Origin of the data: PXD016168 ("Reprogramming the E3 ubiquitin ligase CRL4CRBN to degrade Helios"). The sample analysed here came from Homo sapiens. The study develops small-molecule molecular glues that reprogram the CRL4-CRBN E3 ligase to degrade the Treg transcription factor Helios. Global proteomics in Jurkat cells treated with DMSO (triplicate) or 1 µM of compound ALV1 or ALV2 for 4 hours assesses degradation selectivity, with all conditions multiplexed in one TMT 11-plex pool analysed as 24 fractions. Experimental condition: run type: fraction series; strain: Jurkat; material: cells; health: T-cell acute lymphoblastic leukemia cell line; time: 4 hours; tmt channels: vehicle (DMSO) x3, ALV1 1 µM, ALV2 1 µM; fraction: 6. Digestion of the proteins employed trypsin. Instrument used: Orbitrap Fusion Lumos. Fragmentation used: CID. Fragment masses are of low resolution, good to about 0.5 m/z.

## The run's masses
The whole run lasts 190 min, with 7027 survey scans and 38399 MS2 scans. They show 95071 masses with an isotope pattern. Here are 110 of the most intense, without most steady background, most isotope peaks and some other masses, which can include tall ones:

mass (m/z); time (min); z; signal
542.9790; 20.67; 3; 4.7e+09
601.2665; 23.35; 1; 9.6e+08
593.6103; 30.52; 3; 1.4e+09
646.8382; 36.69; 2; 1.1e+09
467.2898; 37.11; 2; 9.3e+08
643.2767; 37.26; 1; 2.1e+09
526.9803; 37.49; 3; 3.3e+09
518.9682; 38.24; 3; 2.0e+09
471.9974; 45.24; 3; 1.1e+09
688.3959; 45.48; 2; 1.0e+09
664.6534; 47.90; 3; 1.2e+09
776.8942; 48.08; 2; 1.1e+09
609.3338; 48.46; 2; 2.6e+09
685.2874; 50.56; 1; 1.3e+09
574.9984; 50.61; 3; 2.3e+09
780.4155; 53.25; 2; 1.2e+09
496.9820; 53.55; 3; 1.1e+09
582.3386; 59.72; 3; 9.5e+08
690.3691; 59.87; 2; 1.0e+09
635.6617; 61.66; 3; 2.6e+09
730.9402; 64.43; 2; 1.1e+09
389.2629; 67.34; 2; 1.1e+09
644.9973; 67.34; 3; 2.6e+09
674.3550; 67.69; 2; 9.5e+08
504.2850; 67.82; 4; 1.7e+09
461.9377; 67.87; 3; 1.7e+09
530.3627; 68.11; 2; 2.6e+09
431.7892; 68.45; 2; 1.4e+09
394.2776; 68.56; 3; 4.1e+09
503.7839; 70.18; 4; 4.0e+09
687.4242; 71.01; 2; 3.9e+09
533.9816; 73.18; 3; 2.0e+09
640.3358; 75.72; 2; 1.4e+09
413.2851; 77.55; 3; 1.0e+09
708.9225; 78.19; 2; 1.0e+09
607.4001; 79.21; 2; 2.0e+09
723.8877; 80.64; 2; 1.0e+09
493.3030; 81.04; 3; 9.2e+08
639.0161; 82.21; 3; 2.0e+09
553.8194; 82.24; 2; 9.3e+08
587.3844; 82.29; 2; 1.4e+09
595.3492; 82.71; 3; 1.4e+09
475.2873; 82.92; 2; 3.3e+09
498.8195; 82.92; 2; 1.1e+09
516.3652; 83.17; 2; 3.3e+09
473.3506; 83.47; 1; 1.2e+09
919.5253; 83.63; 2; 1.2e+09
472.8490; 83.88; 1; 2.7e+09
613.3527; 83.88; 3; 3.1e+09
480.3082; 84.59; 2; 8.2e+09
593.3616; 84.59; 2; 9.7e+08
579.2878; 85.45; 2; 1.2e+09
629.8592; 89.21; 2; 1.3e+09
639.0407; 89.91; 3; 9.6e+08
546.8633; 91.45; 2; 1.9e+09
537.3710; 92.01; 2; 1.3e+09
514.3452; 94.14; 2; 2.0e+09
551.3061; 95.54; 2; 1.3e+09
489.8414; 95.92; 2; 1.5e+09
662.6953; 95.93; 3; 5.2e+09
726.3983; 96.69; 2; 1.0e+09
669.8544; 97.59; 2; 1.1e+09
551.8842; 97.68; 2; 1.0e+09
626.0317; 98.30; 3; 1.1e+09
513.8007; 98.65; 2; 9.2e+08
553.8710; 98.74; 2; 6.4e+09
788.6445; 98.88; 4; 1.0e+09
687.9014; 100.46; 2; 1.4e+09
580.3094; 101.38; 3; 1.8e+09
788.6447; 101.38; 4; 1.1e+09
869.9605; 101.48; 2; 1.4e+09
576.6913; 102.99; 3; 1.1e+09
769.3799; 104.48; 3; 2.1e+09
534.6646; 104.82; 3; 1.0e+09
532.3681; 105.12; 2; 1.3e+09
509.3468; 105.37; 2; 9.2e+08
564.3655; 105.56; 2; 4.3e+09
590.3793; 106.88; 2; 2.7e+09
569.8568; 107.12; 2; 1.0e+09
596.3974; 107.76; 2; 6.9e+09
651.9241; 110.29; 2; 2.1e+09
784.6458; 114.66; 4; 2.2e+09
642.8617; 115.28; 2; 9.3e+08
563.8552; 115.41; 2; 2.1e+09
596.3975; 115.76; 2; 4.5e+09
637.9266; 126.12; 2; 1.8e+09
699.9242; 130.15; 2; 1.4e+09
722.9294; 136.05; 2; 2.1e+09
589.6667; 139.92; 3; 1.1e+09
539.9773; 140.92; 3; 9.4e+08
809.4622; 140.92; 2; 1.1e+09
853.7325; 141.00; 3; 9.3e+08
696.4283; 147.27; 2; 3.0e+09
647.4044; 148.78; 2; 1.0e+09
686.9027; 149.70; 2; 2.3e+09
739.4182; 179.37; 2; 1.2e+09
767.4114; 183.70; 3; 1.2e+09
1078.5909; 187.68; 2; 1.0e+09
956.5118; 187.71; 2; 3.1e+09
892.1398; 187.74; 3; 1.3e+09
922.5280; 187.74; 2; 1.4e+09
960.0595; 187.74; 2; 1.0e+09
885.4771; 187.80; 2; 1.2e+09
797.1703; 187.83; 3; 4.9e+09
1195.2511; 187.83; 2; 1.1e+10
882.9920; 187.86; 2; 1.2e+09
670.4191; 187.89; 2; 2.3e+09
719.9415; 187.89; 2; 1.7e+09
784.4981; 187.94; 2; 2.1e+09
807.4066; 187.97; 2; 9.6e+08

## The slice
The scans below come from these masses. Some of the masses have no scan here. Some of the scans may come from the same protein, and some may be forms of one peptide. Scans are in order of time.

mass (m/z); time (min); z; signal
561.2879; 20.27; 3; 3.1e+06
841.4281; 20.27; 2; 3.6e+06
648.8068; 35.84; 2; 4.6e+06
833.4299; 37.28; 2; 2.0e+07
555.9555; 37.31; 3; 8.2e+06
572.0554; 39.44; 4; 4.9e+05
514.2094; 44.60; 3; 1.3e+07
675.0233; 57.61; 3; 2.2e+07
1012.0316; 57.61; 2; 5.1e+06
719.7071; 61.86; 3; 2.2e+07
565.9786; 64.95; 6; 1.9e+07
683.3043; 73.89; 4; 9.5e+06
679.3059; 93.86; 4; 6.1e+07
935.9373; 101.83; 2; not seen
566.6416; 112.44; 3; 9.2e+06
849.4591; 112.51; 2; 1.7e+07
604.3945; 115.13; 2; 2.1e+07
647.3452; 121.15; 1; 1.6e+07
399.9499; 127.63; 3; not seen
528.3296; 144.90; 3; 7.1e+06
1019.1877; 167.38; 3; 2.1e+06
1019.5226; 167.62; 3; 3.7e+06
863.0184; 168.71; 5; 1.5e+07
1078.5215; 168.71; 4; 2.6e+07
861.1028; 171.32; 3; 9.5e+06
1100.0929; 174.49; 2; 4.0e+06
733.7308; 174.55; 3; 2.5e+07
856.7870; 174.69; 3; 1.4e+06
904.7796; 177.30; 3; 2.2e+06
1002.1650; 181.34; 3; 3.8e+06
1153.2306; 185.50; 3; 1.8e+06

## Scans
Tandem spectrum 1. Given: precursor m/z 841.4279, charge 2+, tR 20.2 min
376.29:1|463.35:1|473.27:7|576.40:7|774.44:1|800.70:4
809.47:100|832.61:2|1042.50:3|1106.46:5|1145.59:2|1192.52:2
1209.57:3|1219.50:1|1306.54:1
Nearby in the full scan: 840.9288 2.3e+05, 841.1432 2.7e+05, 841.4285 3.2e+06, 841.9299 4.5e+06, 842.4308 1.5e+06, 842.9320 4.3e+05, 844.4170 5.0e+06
First choice: [+229.1629]-GADQNEM[+15.9949]DISK[+229.1629]
Assignment confidence: 90%
Interpreted peaks: {"y(1)": 376.29, "y(2)": 463.35, "b(3)": 473.27, "y(3)": 576.40, "prec-H2O++": 832.61, "b(8)": 1106.46, "y(8)-NH3": 1192.52, "y(8)": 1209.57, "b(9)": 1219.50}

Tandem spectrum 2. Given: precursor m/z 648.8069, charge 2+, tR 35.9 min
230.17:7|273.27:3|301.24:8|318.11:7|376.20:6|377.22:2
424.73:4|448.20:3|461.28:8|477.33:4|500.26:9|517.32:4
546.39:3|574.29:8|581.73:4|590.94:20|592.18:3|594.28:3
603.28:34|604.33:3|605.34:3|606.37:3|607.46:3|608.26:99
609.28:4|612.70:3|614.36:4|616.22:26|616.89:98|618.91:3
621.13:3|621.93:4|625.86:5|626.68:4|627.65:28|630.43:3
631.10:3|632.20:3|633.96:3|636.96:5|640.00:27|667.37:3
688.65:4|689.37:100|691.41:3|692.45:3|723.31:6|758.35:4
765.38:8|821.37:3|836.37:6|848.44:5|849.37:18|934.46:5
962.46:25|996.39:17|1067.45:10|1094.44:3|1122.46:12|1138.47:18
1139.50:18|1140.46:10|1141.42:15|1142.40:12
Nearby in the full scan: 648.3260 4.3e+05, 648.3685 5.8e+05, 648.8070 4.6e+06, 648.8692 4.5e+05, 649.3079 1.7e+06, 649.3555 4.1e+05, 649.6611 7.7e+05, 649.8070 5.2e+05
First choice: [+229.1629]-AC[+57.0215]LDC[+57.0215]IC[+57.0215]R
Assignment confidence: 99%
Interpreted peaks: {"a(1)": 273.27, "b(1)": 301.24, "y(2)-NH3": 318.11, "y(3)": 448.20, "b(2)": 461.28, "a(3)": 546.39, "b(3)": 574.29, "y(4)": 608.26, "y(4) 13C": 609.28, "prec-H2O++": 640.00, "b(4)": 689.37, "y(5)": 723.31, "a(5)": 821.37, "y(6)": 836.37, "b(5)": 849.37, "a(6)": 934.46, "b(6)": 962.46, "y(7)": 996.39, "b(7)": 1122.46}

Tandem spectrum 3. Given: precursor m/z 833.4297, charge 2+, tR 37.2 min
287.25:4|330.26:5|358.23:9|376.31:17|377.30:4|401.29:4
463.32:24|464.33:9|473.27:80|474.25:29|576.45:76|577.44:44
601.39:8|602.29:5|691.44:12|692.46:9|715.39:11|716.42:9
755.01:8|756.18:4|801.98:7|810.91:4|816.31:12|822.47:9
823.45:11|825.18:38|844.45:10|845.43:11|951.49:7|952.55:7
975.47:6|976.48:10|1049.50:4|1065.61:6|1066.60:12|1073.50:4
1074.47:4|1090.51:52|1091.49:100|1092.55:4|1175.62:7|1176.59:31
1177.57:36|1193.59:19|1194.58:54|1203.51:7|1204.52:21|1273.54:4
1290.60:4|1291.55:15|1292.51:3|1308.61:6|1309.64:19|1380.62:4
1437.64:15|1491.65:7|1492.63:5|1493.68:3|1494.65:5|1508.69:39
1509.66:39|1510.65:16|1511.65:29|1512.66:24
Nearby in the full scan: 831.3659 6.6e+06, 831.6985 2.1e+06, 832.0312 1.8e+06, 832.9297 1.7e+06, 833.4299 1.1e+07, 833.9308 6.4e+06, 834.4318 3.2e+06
Relative to scan 1, the neutral mass is about 16.00 Da lighter. Shared peaks include scan 1's b(3), y(1), y(2) and y(3). Shifted by that mass: scan 1's b(8) to 1090.51, b(9) to 1203.51, y(8) to 1193.59.
First choice: [+229.1629]-GADQNEMDISK[+229.1629]
Assignment confidence: 99%
Interpreted peaks: {"b(1)": 287.25, "a(2)": 330.26, "b(2)": 358.23, "y(1)": 376.31, "y(1) 13C": 377.30, "y(2)": 463.32, "y(2) 13C": 464.33, "b(3)": 473.27, "b(3) 13C": 474.25, "y(3)": 576.45, "b(4)": 601.39, "y(4)": 691.44, "b(5)": 715.39, "y(5)": 822.47, "b(6)": 844.45, "y(6)": 951.49, "b(7)": 975.47, "y(7)": 1065.61, "b(8)-NH3": 1073.50, "b(8)": 1090.51, "y(8)-NH3": 1176.59, "y(8)": 1193.59, "b(9)": 1203.51, "b(10)-NH3": 1273.54, "y(9)-NH3": 1291.55, "y(9)-NH3 13C": 1292.51, "y(9)": 1308.61}

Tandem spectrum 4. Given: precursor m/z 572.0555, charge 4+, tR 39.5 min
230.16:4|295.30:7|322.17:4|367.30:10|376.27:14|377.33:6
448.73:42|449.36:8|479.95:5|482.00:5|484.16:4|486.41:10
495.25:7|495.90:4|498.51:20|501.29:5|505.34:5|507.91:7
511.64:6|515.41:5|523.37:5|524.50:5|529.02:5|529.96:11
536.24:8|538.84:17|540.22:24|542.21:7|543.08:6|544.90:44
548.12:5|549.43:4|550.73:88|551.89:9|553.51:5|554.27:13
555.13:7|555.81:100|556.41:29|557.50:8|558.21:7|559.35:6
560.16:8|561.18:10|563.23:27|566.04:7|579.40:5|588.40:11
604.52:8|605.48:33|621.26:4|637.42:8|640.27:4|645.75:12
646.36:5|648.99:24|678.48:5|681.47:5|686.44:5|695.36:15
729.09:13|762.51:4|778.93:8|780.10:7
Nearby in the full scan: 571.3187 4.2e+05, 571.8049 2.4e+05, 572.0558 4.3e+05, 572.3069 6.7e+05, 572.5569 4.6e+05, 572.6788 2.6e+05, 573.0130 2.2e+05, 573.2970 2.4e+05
First choice: YEHALSQC[+57.0215]SVDVYK[+229.1629]K[+229.1629]
Assignment confidence: 99%
Interpreted peaks: {"y(2)++": 367.30, "y(1)": 376.27, "y(3)++": 448.73, "b(8)-H2O++ or y(8)+++": 486.41, "y(4)++": 498.51, "b(4)": 501.29, "b(9)-H2O++": 529.96, "b(9)++": 538.84, "y(5)++": 555.81, "b(10)++": 588.40, "y(6)++": 605.48, "b(11)++": 645.75, "y(7)++": 648.99, "b(12)++": 695.36, "y(8)++": 729.09}

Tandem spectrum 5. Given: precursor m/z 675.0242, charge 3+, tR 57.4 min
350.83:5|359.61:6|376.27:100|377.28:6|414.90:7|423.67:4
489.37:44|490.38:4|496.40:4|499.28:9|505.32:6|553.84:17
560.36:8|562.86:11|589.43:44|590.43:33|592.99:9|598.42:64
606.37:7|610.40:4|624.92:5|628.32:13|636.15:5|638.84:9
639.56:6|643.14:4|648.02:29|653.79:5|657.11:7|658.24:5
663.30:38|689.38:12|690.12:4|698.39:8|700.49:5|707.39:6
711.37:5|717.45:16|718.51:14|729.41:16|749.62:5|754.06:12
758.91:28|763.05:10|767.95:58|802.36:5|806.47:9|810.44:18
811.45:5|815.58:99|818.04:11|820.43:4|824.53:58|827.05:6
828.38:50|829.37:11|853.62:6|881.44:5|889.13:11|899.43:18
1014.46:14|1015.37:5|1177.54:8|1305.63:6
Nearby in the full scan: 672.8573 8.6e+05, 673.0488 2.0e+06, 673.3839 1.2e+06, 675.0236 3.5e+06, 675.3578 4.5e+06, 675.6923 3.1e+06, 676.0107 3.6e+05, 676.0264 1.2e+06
First choice: VEAAQETVADYQQTIK[+229.1629]
Assignment confidence: 99%
Interpreted peaks: {"y(1)": 376.27, "y(1) 13C": 377.28, "y(2)": 489.37, "y(2) 13C": 490.38, "b(5)": 499.28, "y(6)++": 505.32, "y(7)++": 562.86, "b(11)++": 589.43, "y(3)": 590.43, "y(8)++": 598.42, "b(6)": 628.32, "y(9)-H2O++": 638.84, "y(9)++": 648.02, "y(10)-H2O++": 689.38, "y(10)++": 698.39, "y(4)-H2O": 700.49, "b(7)-H2O": 711.37, "b(13)++": 717.45, "y(4)": 718.51, "b(7)": 729.41, "y(11)-H2O++": 754.06, "b(14)-H2O++": 758.91, "y(11)++": 763.05, "b(14)++": 767.95, "b(8)-H2O": 810.44, "b(8)-H2O 13C": 811.45, "b(15)-H2O++": 815.58, "y(12)-H2O++": 818.04, "b(15)++": 824.53, "y(12)++": 827.05, "b(8)": 828.38, "b(8) 13C": 829.37, "b(9)-H2O": 881.44, "y(14)-H2O++": 889.13, "b(9)": 899.43, "b(10)": 1014.46, "b(10) 13C": 1015.37, "b(11)": 1177.54, "b(12)": 1305.63}

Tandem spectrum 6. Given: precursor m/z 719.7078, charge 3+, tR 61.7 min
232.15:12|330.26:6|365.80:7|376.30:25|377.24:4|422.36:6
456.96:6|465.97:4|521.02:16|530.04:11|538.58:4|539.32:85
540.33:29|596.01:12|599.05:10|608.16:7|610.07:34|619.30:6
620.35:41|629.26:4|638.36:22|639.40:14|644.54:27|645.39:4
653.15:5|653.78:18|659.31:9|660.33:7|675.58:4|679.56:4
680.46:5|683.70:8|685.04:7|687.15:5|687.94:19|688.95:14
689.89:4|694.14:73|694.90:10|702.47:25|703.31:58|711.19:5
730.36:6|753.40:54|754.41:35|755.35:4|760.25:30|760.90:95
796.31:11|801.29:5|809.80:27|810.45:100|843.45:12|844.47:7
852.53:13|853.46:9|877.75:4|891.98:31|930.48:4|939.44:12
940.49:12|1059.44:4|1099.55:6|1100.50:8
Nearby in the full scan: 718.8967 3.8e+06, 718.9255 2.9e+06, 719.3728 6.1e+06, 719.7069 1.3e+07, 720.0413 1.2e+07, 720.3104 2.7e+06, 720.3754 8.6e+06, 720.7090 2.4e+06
First choice: [+229.1629]-YEHALSQC[+57.0215]SVDVYK[+229.1629]
Assignment confidence: 99%
Interpreted peaks: {"b(3)++": 330.26, "b(4)++": 365.80, "y(1)": 376.30, "b(5)++": 422.36, "b(7)++": 530.04, "y(2)": 539.32, "y(2) 13C": 540.33, "b(8)++": 610.07, "y(3)-H2O": 620.35, "y(3)": 638.36, "b(9)-H2O++": 644.54, "b(9)++": 653.78, "b(3)": 659.31, "b(10)++": 703.31, "b(4)": 730.36, "y(4)": 753.40, "b(11)++": 760.25, "b(5)": 843.45, "b(5) 13C": 844.47, "y(5)": 852.53, "y(5) 13C": 853.46, "b(6)": 930.48, "y(6)": 939.44, "y(7)": 1099.55}

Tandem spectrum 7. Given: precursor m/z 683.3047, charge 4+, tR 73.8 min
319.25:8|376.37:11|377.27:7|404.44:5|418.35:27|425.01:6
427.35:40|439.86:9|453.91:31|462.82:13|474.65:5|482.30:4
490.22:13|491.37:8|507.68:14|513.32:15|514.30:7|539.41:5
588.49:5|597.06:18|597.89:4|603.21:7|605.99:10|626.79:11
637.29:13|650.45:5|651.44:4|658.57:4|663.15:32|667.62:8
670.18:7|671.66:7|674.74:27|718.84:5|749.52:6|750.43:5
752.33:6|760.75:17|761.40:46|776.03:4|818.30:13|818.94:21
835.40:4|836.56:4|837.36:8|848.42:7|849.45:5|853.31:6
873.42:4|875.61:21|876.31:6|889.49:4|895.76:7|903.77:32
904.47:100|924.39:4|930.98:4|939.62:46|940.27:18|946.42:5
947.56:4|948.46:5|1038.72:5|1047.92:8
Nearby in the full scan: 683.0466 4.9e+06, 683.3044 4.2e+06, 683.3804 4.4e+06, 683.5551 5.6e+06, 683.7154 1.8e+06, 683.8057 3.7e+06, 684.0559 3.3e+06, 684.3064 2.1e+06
First choice: [+229.1629]-M[+15.9949]IM[+15.9949]DTAGNDPYC[+57.0215]FVEFHEHR
Assignment confidence: 99%
Interpreted peaks: {"b(5)++": 427.35, "b(6)++": 462.82, "b(2)": 490.22, "y(11)+++": 507.68, "b(9)++": 605.99, "y(15)+++": 626.79, "b(3)": 637.29, "b(4)": 752.33, "y(11)++": 760.75, "y(12)++": 818.30, "b(5)-H2O": 835.40, "y(6)-NH3": 837.36, "b(5)": 853.31, "y(13)++": 875.61, "b(13)++": 889.49, "y(14)++": 903.77, "b(6)": 924.39, "y(15)++": 939.62, "y(17)++": 1047.92}

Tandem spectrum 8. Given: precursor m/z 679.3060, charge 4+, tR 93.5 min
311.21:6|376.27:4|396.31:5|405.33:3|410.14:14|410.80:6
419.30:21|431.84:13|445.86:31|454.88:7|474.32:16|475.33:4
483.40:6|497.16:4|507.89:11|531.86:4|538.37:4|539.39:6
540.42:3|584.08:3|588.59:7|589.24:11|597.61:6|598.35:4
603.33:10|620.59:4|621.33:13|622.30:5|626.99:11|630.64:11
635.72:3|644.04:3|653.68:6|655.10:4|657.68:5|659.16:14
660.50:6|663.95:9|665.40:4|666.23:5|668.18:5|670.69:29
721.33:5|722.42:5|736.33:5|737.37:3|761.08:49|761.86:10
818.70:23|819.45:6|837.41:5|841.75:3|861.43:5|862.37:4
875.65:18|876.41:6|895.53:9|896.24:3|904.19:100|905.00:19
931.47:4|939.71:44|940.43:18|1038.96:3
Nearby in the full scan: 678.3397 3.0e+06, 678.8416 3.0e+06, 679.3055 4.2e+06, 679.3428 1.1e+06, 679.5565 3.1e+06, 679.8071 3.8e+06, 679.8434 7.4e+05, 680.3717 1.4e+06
Compared with scan 7, the neutral mass is about 15.99 Da lighter. Recurring here: scan 7's y(11)++, y(11)+++, y(12)++, y(13)++, y(14)++, y(15)++ and y(15)+++. Moved by the same mass: that scan's b(2) to 474.32, b(3) to 621.33, b(4) to 736.33.
First choice: [+229.1629]-MIM[+15.9949]DTAGNDPYC[+57.0215]FVEFHEHR
Assignment confidence: 60%
Other candidates: [+229.1629]-M[+15.9949]IMDTAGNDPYC[+57.0215]FVEFHEHR 40%
Interpreted peaks, assuming the first: {"b(2)": 474.32, "b(2) 13C": 475.33, "y(11)+++": 507.89, "b(3)-H2O or y(14)+++": 603.33, "b(3)": 621.33, "b(3) 13C": 622.30, "y(15)+++": 626.99, "b(4)": 736.33, "b(4) 13C": 737.37, "y(11)++": 761.08, "y(12)++": 818.70, "y(13)++": 875.65, "y(14)++": 904.19, "y(15)++": 939.71}

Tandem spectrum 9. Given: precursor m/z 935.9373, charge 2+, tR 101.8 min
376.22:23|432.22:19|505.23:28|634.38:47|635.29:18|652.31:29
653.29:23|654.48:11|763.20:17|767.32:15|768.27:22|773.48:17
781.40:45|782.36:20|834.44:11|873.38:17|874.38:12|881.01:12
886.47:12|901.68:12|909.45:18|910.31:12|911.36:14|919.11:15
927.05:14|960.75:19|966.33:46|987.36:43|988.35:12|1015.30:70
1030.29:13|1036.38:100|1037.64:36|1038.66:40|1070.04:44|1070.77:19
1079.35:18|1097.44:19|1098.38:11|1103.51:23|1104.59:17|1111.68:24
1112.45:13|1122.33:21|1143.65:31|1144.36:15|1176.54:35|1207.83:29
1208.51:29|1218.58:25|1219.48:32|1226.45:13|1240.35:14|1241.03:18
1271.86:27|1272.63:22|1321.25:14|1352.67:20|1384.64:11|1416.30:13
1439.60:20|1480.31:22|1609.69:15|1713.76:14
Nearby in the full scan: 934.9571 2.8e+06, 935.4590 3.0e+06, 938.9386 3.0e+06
First choice: no confident match

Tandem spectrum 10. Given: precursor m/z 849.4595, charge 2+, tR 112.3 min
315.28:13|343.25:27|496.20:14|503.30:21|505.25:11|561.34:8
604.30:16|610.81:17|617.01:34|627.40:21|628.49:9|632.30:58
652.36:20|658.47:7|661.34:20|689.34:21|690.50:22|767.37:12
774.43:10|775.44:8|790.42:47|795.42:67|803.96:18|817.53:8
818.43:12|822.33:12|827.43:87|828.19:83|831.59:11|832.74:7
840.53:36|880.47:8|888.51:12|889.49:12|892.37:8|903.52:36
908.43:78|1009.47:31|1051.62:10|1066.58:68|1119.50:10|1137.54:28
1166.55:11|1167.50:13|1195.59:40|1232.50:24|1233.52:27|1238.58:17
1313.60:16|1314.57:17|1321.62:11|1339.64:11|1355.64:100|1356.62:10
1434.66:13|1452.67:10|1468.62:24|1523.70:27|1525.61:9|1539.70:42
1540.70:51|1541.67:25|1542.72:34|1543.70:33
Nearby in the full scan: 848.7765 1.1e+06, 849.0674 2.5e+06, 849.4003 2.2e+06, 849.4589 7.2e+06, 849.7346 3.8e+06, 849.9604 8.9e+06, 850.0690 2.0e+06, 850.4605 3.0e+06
First choice: [+229.1629]-LC[+57.0215]EYITQTTLAR
Assignment confidence: 99%
Interpreted peaks: {"a(1)": 315.28, "b(1)": 343.25, "b(2)": 503.30, "y(5)": 561.34, "a(3)": 604.30, "b(3)": 632.30, "y(6)": 689.34, "a(4)": 767.37, "y(7)": 790.42, "b(4)": 795.42, "prec-H2O++": 840.53, "a(5)": 880.47, "y(8)": 903.52, "b(5)": 908.43, "b(6)": 1009.47, "y(9)": 1066.58, "b(7)-H2O": 1119.50, "b(7)": 1137.54, "y(10)": 1195.59, "b(8)": 1238.58, "b(9)-H2O": 1321.62, "b(9)": 1339.64, "y(11)": 1355.64, "y(11) 13C": 1356.62, "b(10)-H2O": 1434.66, "b(10)": 1452.67, "b(11)": 1523.70}

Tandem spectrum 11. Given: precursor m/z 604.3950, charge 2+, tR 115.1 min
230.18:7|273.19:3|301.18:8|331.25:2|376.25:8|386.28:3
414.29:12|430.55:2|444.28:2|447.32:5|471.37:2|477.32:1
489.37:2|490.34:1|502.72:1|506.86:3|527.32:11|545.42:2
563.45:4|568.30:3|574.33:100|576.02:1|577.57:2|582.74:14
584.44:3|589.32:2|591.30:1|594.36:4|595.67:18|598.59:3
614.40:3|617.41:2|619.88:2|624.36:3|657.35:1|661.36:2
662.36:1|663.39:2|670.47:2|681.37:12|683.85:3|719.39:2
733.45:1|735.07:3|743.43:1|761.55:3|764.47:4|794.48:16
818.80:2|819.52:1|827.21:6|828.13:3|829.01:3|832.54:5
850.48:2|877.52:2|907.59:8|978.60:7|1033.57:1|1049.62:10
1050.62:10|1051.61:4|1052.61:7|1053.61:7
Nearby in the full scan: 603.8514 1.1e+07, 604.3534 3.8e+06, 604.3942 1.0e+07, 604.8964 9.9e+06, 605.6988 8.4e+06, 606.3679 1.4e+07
First choice: [+229.1629]-AILSFAK[+229.1629]
Assignment confidence: 99%
Interpreted peaks: {"a(1)": 273.19, "b(1)": 301.18, "y(1)": 376.25, "a(2)": 386.28, "b(2)": 414.29, "y(2)": 447.32, "b(3)": 527.32, "y(3)": 594.36, "prec-H2O++": 595.67, "b(4)": 614.40, "y(4)": 681.37, "b(5)": 761.55, "y(5)": 794.48, "b(6)": 832.54, "y(6)": 907.59}

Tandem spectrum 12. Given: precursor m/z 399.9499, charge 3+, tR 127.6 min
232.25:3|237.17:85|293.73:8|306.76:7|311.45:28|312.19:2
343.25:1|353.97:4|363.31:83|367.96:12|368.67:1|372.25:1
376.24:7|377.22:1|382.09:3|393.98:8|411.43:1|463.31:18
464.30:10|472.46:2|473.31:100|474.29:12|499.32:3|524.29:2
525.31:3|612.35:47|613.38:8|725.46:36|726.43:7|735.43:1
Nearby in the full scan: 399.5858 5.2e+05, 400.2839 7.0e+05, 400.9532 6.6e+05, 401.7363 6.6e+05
First choice: [+229.1629]-GLVLLPK[+229.1629]
Assignment confidence: 70%
Other candidates: [+229.1629]-VIGLLPK[+229.1629] 25%
Interpreted peaks, assuming the first: {"y(2)++": 237.17, "y(3)++": 293.73, "b(4)++": 306.76, "b(5)++": 363.31, "y(1)": 376.24, "y(1) 13C": 377.22, "prec-H2O+++": 393.98, "y(2)": 473.31, "y(2) 13C": 474.29, "b(3)": 499.32, "b(4)": 612.35, "b(4) 13C": 613.38, "b(5)": 725.46, "b(5) 13C": 726.43}

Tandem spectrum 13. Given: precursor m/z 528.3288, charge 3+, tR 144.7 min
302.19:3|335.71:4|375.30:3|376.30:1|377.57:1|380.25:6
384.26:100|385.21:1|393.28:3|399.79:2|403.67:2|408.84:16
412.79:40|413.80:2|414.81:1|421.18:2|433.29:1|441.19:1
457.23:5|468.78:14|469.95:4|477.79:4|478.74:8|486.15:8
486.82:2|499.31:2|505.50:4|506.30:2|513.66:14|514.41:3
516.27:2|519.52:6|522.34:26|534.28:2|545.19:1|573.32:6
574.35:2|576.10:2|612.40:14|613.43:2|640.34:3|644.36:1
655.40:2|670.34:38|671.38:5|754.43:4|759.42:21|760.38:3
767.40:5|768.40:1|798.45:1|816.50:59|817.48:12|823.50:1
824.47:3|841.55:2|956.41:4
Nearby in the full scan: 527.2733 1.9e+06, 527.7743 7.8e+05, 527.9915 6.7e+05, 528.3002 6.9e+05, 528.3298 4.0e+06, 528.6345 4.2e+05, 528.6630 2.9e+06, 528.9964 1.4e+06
First choice: [+229.1629]-GVLLFGPPGT[-18.0106]GK[+229.1629]
Assignment confidence: 85%
Interpreted peaks: {"y(5)++": 335.71, "y(6)++": 384.26, "b(6)-H2O++": 399.79, "b(6)++": 408.84, "y(7)++": 412.79, "b(7)++": 457.23, "y(8)++": 486.15, "prec-H2O+++": 522.34, "y(4)": 573.32, "y(4) 13C": 574.35, "b(4)": 612.40, "b(4) 13C": 613.43, "y(5)": 670.34, "y(5) 13C": 671.38, "b(5)": 759.42, "b(5) 13C": 760.38, "y(6)": 767.40, "y(6) 13C": 768.40, "b(6)": 816.50, "b(6) 13C": 817.48, "y(7)": 824.47}

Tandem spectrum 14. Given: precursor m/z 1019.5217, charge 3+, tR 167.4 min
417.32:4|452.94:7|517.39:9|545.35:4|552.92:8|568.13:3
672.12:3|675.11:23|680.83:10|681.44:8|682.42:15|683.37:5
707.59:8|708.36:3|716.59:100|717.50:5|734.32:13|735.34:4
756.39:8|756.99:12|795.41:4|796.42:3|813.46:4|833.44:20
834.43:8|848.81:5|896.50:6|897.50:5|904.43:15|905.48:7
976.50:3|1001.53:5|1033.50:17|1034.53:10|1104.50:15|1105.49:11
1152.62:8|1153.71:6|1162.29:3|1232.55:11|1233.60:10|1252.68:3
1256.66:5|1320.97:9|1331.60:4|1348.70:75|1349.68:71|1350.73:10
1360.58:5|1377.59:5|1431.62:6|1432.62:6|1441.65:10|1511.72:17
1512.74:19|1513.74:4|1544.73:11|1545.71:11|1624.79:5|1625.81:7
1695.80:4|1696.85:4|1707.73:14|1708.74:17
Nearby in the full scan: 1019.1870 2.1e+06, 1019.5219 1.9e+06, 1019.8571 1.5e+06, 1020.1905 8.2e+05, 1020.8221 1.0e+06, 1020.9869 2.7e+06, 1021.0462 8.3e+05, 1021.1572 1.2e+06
First choice: [+229.1629]-C[+57.0215]NTEVAEAQQALYPVQQTIHELQR at M+1
Assignment confidence: 55%
Other candidates: [+229.1629]-C[+57.0215]NTEVAEAQQALYPVQQ[+0.9840]TIHELQR 25%; [+229.1629]-C[+57.0215]NTEVAEAQQALYPVQ[+0.9840]QTIHELQR 15%
Interpreted peaks, assuming the first: {"b(7)++": 517.39, "y(4)": 545.35, "y(17)+++ or y(11)++": 675.11, "b(10)++": 680.83, "y(5)": 682.42, "y(5) 13C": 683.37, "b(11)++": 716.59, "b(4)": 734.32, "b(4) 13C": 735.34, "y(12)++": 756.39, "y(6)": 795.41, "b(5)": 833.44, "b(5) 13C": 834.43, "y(7)": 896.50, "b(6)": 904.43, "b(6) 13C": 905.48, "y(16)++": 976.50, "b(7)": 1033.50, "b(7) 13C": 1034.53, "b(8)": 1104.50, "b(8) 13C": 1105.49, "y(9)": 1152.62, "y(9) 13C": 1153.71, "b(9)": 1232.55, "b(9) 13C": 1233.60, "b(21)++": 1320.97, "y(11)-NH3": 1331.60, "y(11)": 1348.70, "y(11) 13C": 1349.68, "b(10)": 1360.58, "b(11)": 1431.62, "b(11) 13C": 1432.62, "b(23)++": 1441.65, "y(12)": 1511.72, "y(12) 13C": 1512.74, "b(12)": 1544.73, "b(12) 13C": 1545.71, "y(13)": 1624.79, "y(14)": 1695.80, "y(14) 13C": 1696.85, "b(13)": 1707.73, "b(13) 13C": 1708.74}

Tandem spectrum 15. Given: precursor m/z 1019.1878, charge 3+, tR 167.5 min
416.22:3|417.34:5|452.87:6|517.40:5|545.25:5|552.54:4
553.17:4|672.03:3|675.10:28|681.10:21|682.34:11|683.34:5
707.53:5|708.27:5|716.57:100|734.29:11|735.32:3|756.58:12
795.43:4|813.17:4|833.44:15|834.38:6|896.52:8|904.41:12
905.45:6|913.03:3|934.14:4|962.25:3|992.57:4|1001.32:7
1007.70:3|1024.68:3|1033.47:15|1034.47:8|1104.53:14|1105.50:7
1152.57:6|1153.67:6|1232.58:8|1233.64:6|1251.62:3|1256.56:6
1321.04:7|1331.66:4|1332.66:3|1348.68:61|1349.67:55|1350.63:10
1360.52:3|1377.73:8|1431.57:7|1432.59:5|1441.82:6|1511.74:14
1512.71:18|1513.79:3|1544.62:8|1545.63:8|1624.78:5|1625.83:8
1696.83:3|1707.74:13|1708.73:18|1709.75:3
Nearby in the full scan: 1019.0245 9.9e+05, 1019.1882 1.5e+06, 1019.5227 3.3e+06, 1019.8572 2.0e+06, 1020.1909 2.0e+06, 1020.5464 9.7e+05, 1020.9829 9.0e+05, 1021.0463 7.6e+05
First choice: [+229.1629]-C[+57.0215]NTEVAEAQQALYPVQQTIHELQR
Assignment confidence: 99%
Interpreted peaks: {"y(3)": 416.22, "y(4)": 545.25, "y(11)++ or y(17)+++": 675.10, "y(5)": 682.34, "y(5) 13C": 683.34, "b(11)++": 716.57, "b(4)": 734.29, "b(4) 13C": 735.32, "y(12)++": 756.58, "y(6)": 795.43, "y(13)++": 813.17, "b(5)": 833.44, "b(5) 13C": 834.38, "y(7)": 896.52, "b(6)": 904.41, "b(6) 13C": 905.45, "y(8)": 1024.68, "b(7)": 1033.47, "b(7) 13C": 1034.47, "b(8)": 1104.53, "b(8) 13C": 1105.50, "y(9)": 1152.57, "b(9)": 1232.58, "y(10)": 1251.62, "y(11)-NH3": 1331.66, "y(11)": 1348.68, "y(11) 13C": 1349.67, "b(10)": 1360.52, "b(11)": 1431.57, "b(11) 13C": 1432.59, "y(12)": 1511.74, "b(12)": 1544.62, "b(12) 13C": 1545.63, "y(13)": 1624.78, "b(13)": 1707.74}

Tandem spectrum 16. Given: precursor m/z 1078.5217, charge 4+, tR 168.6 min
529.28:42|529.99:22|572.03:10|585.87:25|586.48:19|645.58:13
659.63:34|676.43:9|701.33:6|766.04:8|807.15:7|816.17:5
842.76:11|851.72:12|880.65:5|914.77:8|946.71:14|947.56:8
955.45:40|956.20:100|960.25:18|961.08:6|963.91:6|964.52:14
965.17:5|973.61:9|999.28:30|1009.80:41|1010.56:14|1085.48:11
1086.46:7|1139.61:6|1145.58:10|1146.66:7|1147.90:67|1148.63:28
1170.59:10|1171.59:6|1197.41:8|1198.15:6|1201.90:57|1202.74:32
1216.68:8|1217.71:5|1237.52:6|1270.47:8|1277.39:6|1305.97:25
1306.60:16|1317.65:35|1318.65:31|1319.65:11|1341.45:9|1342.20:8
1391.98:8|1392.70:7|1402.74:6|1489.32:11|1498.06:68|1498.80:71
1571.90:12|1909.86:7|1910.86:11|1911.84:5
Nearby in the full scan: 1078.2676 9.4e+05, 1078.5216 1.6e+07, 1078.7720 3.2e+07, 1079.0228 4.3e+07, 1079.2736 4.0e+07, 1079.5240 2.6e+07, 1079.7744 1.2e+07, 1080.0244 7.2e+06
First choice: [+229.1629]-AVEFHEDLFPDTAGC[+57.0215]VPATDPHSWWAGDNQQVQK[+229.1629]
Assignment confidence: 99%
Interpreted peaks: {"b(3)": 529.28, "b(8)++": 585.87, "b(9)++": 659.63, "b(4)": 676.43, "b(12)++": 816.17, "b(13)++ or y(20)+++": 851.72, "y(14)++ or y(6)-H2O": 955.45, "b(15)++": 960.25, "y(6)": 973.61, "y(25)+++": 999.28, "b(16)++": 1009.80, "y(8)": 1145.58, "y(8) 13C": 1146.66, "y(18)++": 1147.90, "b(8)": 1170.59, "b(8) 13C": 1171.59, "y(19)++": 1197.41, "b(20)++": 1201.90, "y(9)": 1216.68, "y(9) 13C": 1217.71, "y(20)++": 1277.39, "y(21)++": 1305.97, "b(9)": 1317.65, "y(22)++": 1341.45, "y(23)++": 1391.98, "y(10)": 1402.74, "y(25)++": 1498.06, "y(14)": 1909.86}

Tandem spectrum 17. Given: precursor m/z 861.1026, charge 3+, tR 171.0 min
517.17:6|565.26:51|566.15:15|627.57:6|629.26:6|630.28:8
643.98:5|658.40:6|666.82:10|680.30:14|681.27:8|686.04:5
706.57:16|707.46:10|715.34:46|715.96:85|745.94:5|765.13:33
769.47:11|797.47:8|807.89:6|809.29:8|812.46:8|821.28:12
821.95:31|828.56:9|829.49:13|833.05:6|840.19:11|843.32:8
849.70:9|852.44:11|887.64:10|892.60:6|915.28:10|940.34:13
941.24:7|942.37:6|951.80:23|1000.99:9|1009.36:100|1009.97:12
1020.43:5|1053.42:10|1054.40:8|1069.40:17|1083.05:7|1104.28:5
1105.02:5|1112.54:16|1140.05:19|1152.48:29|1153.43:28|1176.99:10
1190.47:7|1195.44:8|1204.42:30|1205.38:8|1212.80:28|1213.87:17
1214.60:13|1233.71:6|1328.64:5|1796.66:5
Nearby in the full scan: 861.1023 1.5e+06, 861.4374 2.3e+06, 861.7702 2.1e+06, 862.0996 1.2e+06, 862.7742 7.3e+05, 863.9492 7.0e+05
First choice: [+229.1629]-ESAIRPFINGDVIMEDFNER
Assignment confidence: 99%
Interpreted peaks: {"b(3)": 517.17, "y(4)": 565.26, "y(4) 13C": 566.15, "b(9)++": 629.26, "b(4)": 630.28, "y(5)": 680.30, "b(11)-H2O++": 706.57, "b(11)++": 715.34, "b(12)++": 765.13, "b(5)-NH3": 769.47, "y(6)": 809.29, "b(13)-H2O++": 812.46, "b(13)++": 821.95, "y(14)++": 849.70, "y(7)": 940.34, "y(7) 13C": 941.24, "b(15)++": 951.80, "b(16)++": 1009.36, "y(8)": 1053.42, "y(8) 13C": 1054.40, "y(19)++": 1112.54, "b(18)++": 1140.05, "y(9)": 1152.48, "b(19)++": 1204.42}

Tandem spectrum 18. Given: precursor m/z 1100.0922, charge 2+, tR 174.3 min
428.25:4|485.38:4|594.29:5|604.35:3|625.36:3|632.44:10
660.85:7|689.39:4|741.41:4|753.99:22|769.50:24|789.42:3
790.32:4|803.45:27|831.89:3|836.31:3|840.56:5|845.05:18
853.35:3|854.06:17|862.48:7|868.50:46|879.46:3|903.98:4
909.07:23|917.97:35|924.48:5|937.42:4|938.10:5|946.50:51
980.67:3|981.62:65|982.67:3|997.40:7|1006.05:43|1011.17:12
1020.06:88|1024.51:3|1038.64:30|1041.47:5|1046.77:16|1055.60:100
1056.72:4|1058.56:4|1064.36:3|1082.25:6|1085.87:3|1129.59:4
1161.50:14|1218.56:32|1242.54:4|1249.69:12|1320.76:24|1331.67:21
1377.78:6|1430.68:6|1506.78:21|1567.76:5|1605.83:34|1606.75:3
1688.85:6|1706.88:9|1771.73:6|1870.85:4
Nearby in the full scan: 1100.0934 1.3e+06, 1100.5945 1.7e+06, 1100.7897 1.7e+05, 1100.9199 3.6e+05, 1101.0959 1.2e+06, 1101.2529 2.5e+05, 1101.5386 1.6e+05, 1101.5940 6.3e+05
First choice: [+229.1629]-VVGFHVLGPNAGEVTQGFAA
Assignment confidence: 99%
Interpreted peaks: {"b(2)": 428.25, "b(3)": 485.38, "y(6)": 594.29, "a(4)": 604.35, "b(10)++": 625.36, "b(4)": 632.44, "b(11)++": 660.85, "b(12)++": 689.39, "a(5)": 741.41, "b(13)++": 753.99, "b(5)": 769.50, "b(14)++": 803.45, "a(6)": 840.56, "b(15)-H2O++": 845.05, "b(15)++": 854.06, "y(9)-NH3": 862.48, "b(6)": 868.50, "y(9)": 879.46, "b(16)-H2O++": 909.07, "b(16)++": 917.97, "b(17)++": 946.50, "b(7)": 981.62, "b(7) 13C": 982.67, "b(18)-H2O++": 1011.17, "b(18)++": 1020.06, "b(8)": 1038.64, "b(19)-H2O++": 1046.77, "b(19)++": 1055.60, "y(11)": 1064.36, "y(12)": 1161.50, "y(13)": 1218.56, "b(10)": 1249.69, "b(11)": 1320.76, "y(14)": 1331.67, "b(12)": 1377.78, "y(15)": 1430.68, "b(13)": 1506.78, "y(16)": 1567.76, "b(14)": 1605.83, "b(14) 13C": 1606.75, "b(15)-H2O": 1688.85, "b(15)": 1706.88, "y(18)": 1771.73, "y(19)": 1870.85}

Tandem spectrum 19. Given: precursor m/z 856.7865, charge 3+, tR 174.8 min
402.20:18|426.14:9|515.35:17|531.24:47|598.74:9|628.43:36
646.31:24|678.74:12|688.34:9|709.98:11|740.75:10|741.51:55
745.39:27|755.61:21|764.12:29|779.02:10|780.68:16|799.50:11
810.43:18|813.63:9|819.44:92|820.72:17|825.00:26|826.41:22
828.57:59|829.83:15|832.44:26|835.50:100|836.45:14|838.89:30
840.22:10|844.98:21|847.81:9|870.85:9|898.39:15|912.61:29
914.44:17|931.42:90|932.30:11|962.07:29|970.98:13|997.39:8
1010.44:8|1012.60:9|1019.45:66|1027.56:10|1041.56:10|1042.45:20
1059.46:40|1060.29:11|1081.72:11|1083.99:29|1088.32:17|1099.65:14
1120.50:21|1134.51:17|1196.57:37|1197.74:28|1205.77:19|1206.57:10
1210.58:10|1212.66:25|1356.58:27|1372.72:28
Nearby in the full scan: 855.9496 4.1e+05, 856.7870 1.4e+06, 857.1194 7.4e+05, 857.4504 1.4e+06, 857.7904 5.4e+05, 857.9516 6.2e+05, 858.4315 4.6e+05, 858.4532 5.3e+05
First choice: [+229.1629]-ATLIISPSSIC[+57.0215]HQWVDEINR
Assignment confidence: 99%
Interpreted peaks: {"y(3) or b(2)": 402.20, "b(3)": 515.35, "y(4)": 531.24, "y(9)++": 598.74, "b(4)": 628.43, "y(5)": 646.31, "y(10)++": 678.74, "b(5)": 741.51, "y(6)": 745.39, "b(12)++": 755.61, "y(12)++": 779.02, "b(13)-H2O++ or b(6)-H2O": 810.43, "b(13)++": 819.44, "b(6)": 828.57, "y(14)++": 870.85, "b(14)++": 912.61, "y(15)++ or y(7)-NH3": 914.44, "y(7)": 931.42, "y(7) 13C": 932.30, "b(15)++ or y(16)-H2O++": 962.07, "y(16)++": 970.98, "b(8)": 1012.60, "b(16)++": 1019.45, "y(17)++": 1027.56, "y(8)-NH3": 1042.45, "y(8)": 1059.46, "y(8) 13C": 1060.29, "y(18)++ or b(17)++": 1083.99, "b(9)": 1099.65, "y(19)++": 1134.51, "y(9)": 1196.57, "b(10)": 1212.66, "y(10)": 1356.58, "b(11)": 1372.72}

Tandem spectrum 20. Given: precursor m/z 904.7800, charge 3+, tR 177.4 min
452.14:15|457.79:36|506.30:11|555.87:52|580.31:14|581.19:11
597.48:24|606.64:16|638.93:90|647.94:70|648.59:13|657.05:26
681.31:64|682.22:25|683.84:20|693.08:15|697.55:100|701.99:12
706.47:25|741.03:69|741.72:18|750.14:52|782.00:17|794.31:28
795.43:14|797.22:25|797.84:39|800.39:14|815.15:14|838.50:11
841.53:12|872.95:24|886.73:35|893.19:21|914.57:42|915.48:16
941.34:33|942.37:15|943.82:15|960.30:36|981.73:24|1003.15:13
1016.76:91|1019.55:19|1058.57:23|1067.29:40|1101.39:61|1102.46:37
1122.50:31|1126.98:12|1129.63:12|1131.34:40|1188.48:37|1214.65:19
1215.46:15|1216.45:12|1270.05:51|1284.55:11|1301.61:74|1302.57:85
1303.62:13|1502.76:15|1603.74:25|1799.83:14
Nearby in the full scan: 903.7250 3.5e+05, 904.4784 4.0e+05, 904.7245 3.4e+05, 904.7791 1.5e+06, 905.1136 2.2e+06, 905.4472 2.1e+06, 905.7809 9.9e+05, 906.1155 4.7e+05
First choice: [+229.1629]-SWC[+57.0215]HNPVTTVSLC[+57.0215]FLTQNYR
Assignment confidence: 99%
Interpreted peaks: {"y(3)": 452.14, "b(5)++": 457.79, "b(6)++": 506.30, "b(7)++": 555.87, "y(4)": 580.31, "b(8)++": 606.64, "b(9)++": 657.05, "y(5)": 681.31, "y(5) 13C": 682.22, "b(10)++": 706.47, "b(11)-H2O++": 741.03, "b(11)++": 750.14, "y(6)": 794.31, "y(6) 13C": 795.43, "b(4)": 800.39, "b(13)++": 886.73, "b(5)": 914.57, "b(5) 13C": 915.48, "y(7)": 941.34, "y(7) 13C": 942.37, "b(14)++": 960.30, "b(15)++": 1016.76, "b(16)++": 1067.29, "y(8)": 1101.39, "y(8) 13C": 1102.46, "b(17)++": 1131.34, "b(18)++": 1188.48, "y(9)": 1214.65, "y(9) 13C": 1215.46, "b(19)++": 1270.05, "a(9) or y(10)-NH3": 1284.55, "y(10)": 1301.61}

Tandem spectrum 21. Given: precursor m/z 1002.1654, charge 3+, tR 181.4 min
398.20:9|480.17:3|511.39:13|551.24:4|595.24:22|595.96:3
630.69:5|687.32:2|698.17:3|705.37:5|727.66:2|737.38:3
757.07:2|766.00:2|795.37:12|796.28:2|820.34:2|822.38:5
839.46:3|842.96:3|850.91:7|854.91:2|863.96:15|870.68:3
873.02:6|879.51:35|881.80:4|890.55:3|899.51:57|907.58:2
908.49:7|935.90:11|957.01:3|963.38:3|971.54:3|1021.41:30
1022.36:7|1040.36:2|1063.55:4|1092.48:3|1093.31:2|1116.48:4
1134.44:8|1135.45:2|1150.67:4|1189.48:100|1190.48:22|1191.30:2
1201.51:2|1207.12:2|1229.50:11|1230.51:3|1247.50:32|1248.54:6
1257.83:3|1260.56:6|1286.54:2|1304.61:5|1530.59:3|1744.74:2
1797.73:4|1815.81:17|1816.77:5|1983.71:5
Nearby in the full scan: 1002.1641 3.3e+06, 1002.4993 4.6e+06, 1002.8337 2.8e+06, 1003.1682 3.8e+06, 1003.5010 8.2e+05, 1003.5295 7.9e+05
First choice: ETLFTLDDQALGPELTAPAPEPPAEEPR
Assignment confidence: 99%
Interpreted peaks: {"y(7)++": 398.20, "y(9)++": 511.39, "y(11)++": 595.24, "y(12)++": 630.69, "b(6)-H2O": 687.32, "y(6)": 698.17, "b(6)": 705.37, "y(7)": 795.37, "y(7) 13C": 796.28, "b(7)": 820.34, "b(15)++": 822.38, "y(16)++": 850.91, "b(16)-H2O++": 863.96, "b(16)++": 873.02, "y(17)++": 879.51, "b(17)-H2O++": 899.51, "b(17)++": 908.49, "y(18)++": 935.90, "b(18)++": 957.01, "y(19)++": 971.54, "y(9)": 1021.41, "y(9) 13C": 1022.36, "b(9)": 1063.55, "y(10)": 1092.48, "y(10) 13C": 1093.31, "b(10)-H2O": 1116.48, "b(10)": 1134.44, "b(10) 13C": 1135.45, "y(22)++": 1150.67, "y(11)": 1189.48, "y(11) 13C": 1190.48, "b(11)-H2O": 1229.50, "b(11)": 1247.50, "y(24)++": 1257.83, "y(12)": 1260.56, "b(12)-H2O": 1286.54, "b(12)": 1304.61, "b(14)": 1530.59, "b(16)": 1744.74, "b(17)-H2O": 1797.73, "b(17)": 1815.81, "b(17) 13C": 1816.77}

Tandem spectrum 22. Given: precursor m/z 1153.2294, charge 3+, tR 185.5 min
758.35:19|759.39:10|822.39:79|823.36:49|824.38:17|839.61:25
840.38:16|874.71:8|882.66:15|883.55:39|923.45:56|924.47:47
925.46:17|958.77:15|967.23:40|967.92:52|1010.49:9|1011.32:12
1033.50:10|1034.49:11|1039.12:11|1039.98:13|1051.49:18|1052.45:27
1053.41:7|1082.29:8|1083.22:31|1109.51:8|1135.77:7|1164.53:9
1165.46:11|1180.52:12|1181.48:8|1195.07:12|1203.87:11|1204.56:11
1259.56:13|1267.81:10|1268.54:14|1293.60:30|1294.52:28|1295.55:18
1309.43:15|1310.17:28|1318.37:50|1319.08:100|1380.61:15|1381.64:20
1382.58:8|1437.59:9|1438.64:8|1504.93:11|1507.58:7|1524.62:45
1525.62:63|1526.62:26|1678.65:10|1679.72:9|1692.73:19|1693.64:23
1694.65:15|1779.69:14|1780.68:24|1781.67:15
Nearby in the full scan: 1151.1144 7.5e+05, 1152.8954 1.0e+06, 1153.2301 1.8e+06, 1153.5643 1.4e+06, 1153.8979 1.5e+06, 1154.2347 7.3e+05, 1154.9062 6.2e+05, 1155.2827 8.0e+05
First choice: unknown

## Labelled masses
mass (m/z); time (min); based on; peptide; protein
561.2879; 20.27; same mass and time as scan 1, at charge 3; [+229.1629]-GADQNEM[+15.9949]DISK[+229.1629]; BPTF
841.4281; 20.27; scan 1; [+229.1629]-GADQNEM[+15.9949]DISK[+229.1629]; BPTF
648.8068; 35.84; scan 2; [+229.1629]-AC[+57.0215]LDC[+57.0215]IC[+57.0215]R; MSL2
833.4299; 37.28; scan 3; [+229.1629]-GADQNEMDISK[+229.1629]; BPTF
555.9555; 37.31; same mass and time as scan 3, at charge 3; [+229.1629]-GADQNEMDISK[+229.1629]; BPTF
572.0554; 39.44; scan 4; YEHALSQC[+57.0215]SVDVYK[+229.1629]K[+229.1629]; DCTN1
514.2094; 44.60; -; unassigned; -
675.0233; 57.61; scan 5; VEAAQETVADYQQTIK[+229.1629]; DCTN1
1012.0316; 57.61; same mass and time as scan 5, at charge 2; VEAAQETVADYQQTIK[+229.1629]; DCTN1
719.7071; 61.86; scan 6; [+229.1629]-YEHALSQC[+57.0215]SVDVYK[+229.1629]; DCTN1
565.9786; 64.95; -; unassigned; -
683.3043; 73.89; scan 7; [+229.1629]-M[+15.9949]IM[+15.9949]DTAGNDPYC[+57.0215]FVEFHEHR; TIA1
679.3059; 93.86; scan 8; [+229.1629]-MIM[+15.9949]DTAGNDPYC[+57.0215]FVEFHEHR (site uncertain); TIA1
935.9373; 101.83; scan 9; unassigned; -
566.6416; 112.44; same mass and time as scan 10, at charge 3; [+229.1629]-LC[+57.0215]EYITQTTLAR; MSL2
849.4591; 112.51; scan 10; [+229.1629]-LC[+57.0215]EYITQTTLAR; MSL2
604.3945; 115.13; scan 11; [+229.1629]-AILSFAK[+229.1629]; SHPRH (or a close relative)
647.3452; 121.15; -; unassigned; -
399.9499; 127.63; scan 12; [+229.1629]-GLVLLPK[+229.1629] (uncertain); CORO7, if the peptide is right
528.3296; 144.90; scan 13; [+229.1629]-GVLLFGPPGT[-18.0106]GK[+229.1629]; PSMC2
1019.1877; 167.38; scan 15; [+229.1629]-C[+57.0215]NTEVAEAQQALYPVQQTIHELQR; SHPRH
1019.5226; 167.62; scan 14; [+229.1629]-C[+57.0215]NTEVAEAQQALYPVQQTIHELQR at M+1 (uncertain); SHPRH
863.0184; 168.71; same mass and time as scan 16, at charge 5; [+229.1629]-AVEFHEDLFPDTAGC[+57.0215]VPATDPHSWWAGDNQQVQK[+229.1629]; CORO7
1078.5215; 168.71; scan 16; [+229.1629]-AVEFHEDLFPDTAGC[+57.0215]VPATDPHSWWAGDNQQVQK[+229.1629]; CORO7
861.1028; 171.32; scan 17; [+229.1629]-ESAIRPFINGDVIMEDFNER; BPTF
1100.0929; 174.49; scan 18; [+229.1629]-VVGFHVLGPNAGEVTQGFAA; TXNRD1
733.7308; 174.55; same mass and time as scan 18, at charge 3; [+229.1629]-VVGFHVLGPNAGEVTQGFAA; TXNRD1
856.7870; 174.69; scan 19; [+229.1629]-ATLIISPSSIC[+57.0215]HQWVDEINR; SHPRH
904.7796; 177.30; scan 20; [+229.1629]-SWC[+57.0215]HNPVTTVSLC[+57.0215]FLTQNYR; VAC14
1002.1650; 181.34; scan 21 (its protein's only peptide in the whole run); ETLFTLDDQALGPELTAPAPEPPAEEPR; COG8 (rests on one peptide)
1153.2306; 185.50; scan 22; unassigned; -

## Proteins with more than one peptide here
- Scans 1, 3 and 17: 2 peptides of Nucleosome-remodeling factor subunit BPTF (BPTF, Q12830). These scans cover residues 1106-1116 and 1585-1604 of its 3046 residues.
- Scans 2 and 10: 2 peptides of E3 ubiquitin-protein ligase MSL2 (MSL2, Q9HCI7). These scans cover residues 106-117 and 489-496 of its 577 residues.
- Scans 4, 5 and 6: 3 peptides of Dynactin subunit 1 (DCTN1, Q14203). These scans cover residues 503-518 and 670-684 of its 1278 residues.
- Scans 11, 14, 15 and 19: 3 peptides of E3 ubiquitin-protein ligase SHPRH (SHPRH, Q149N8). These scans cover residues 717-736, 1110-1133 and 1303-1309 of its 1683 residues. 1 of the peptides could also come from a close relative.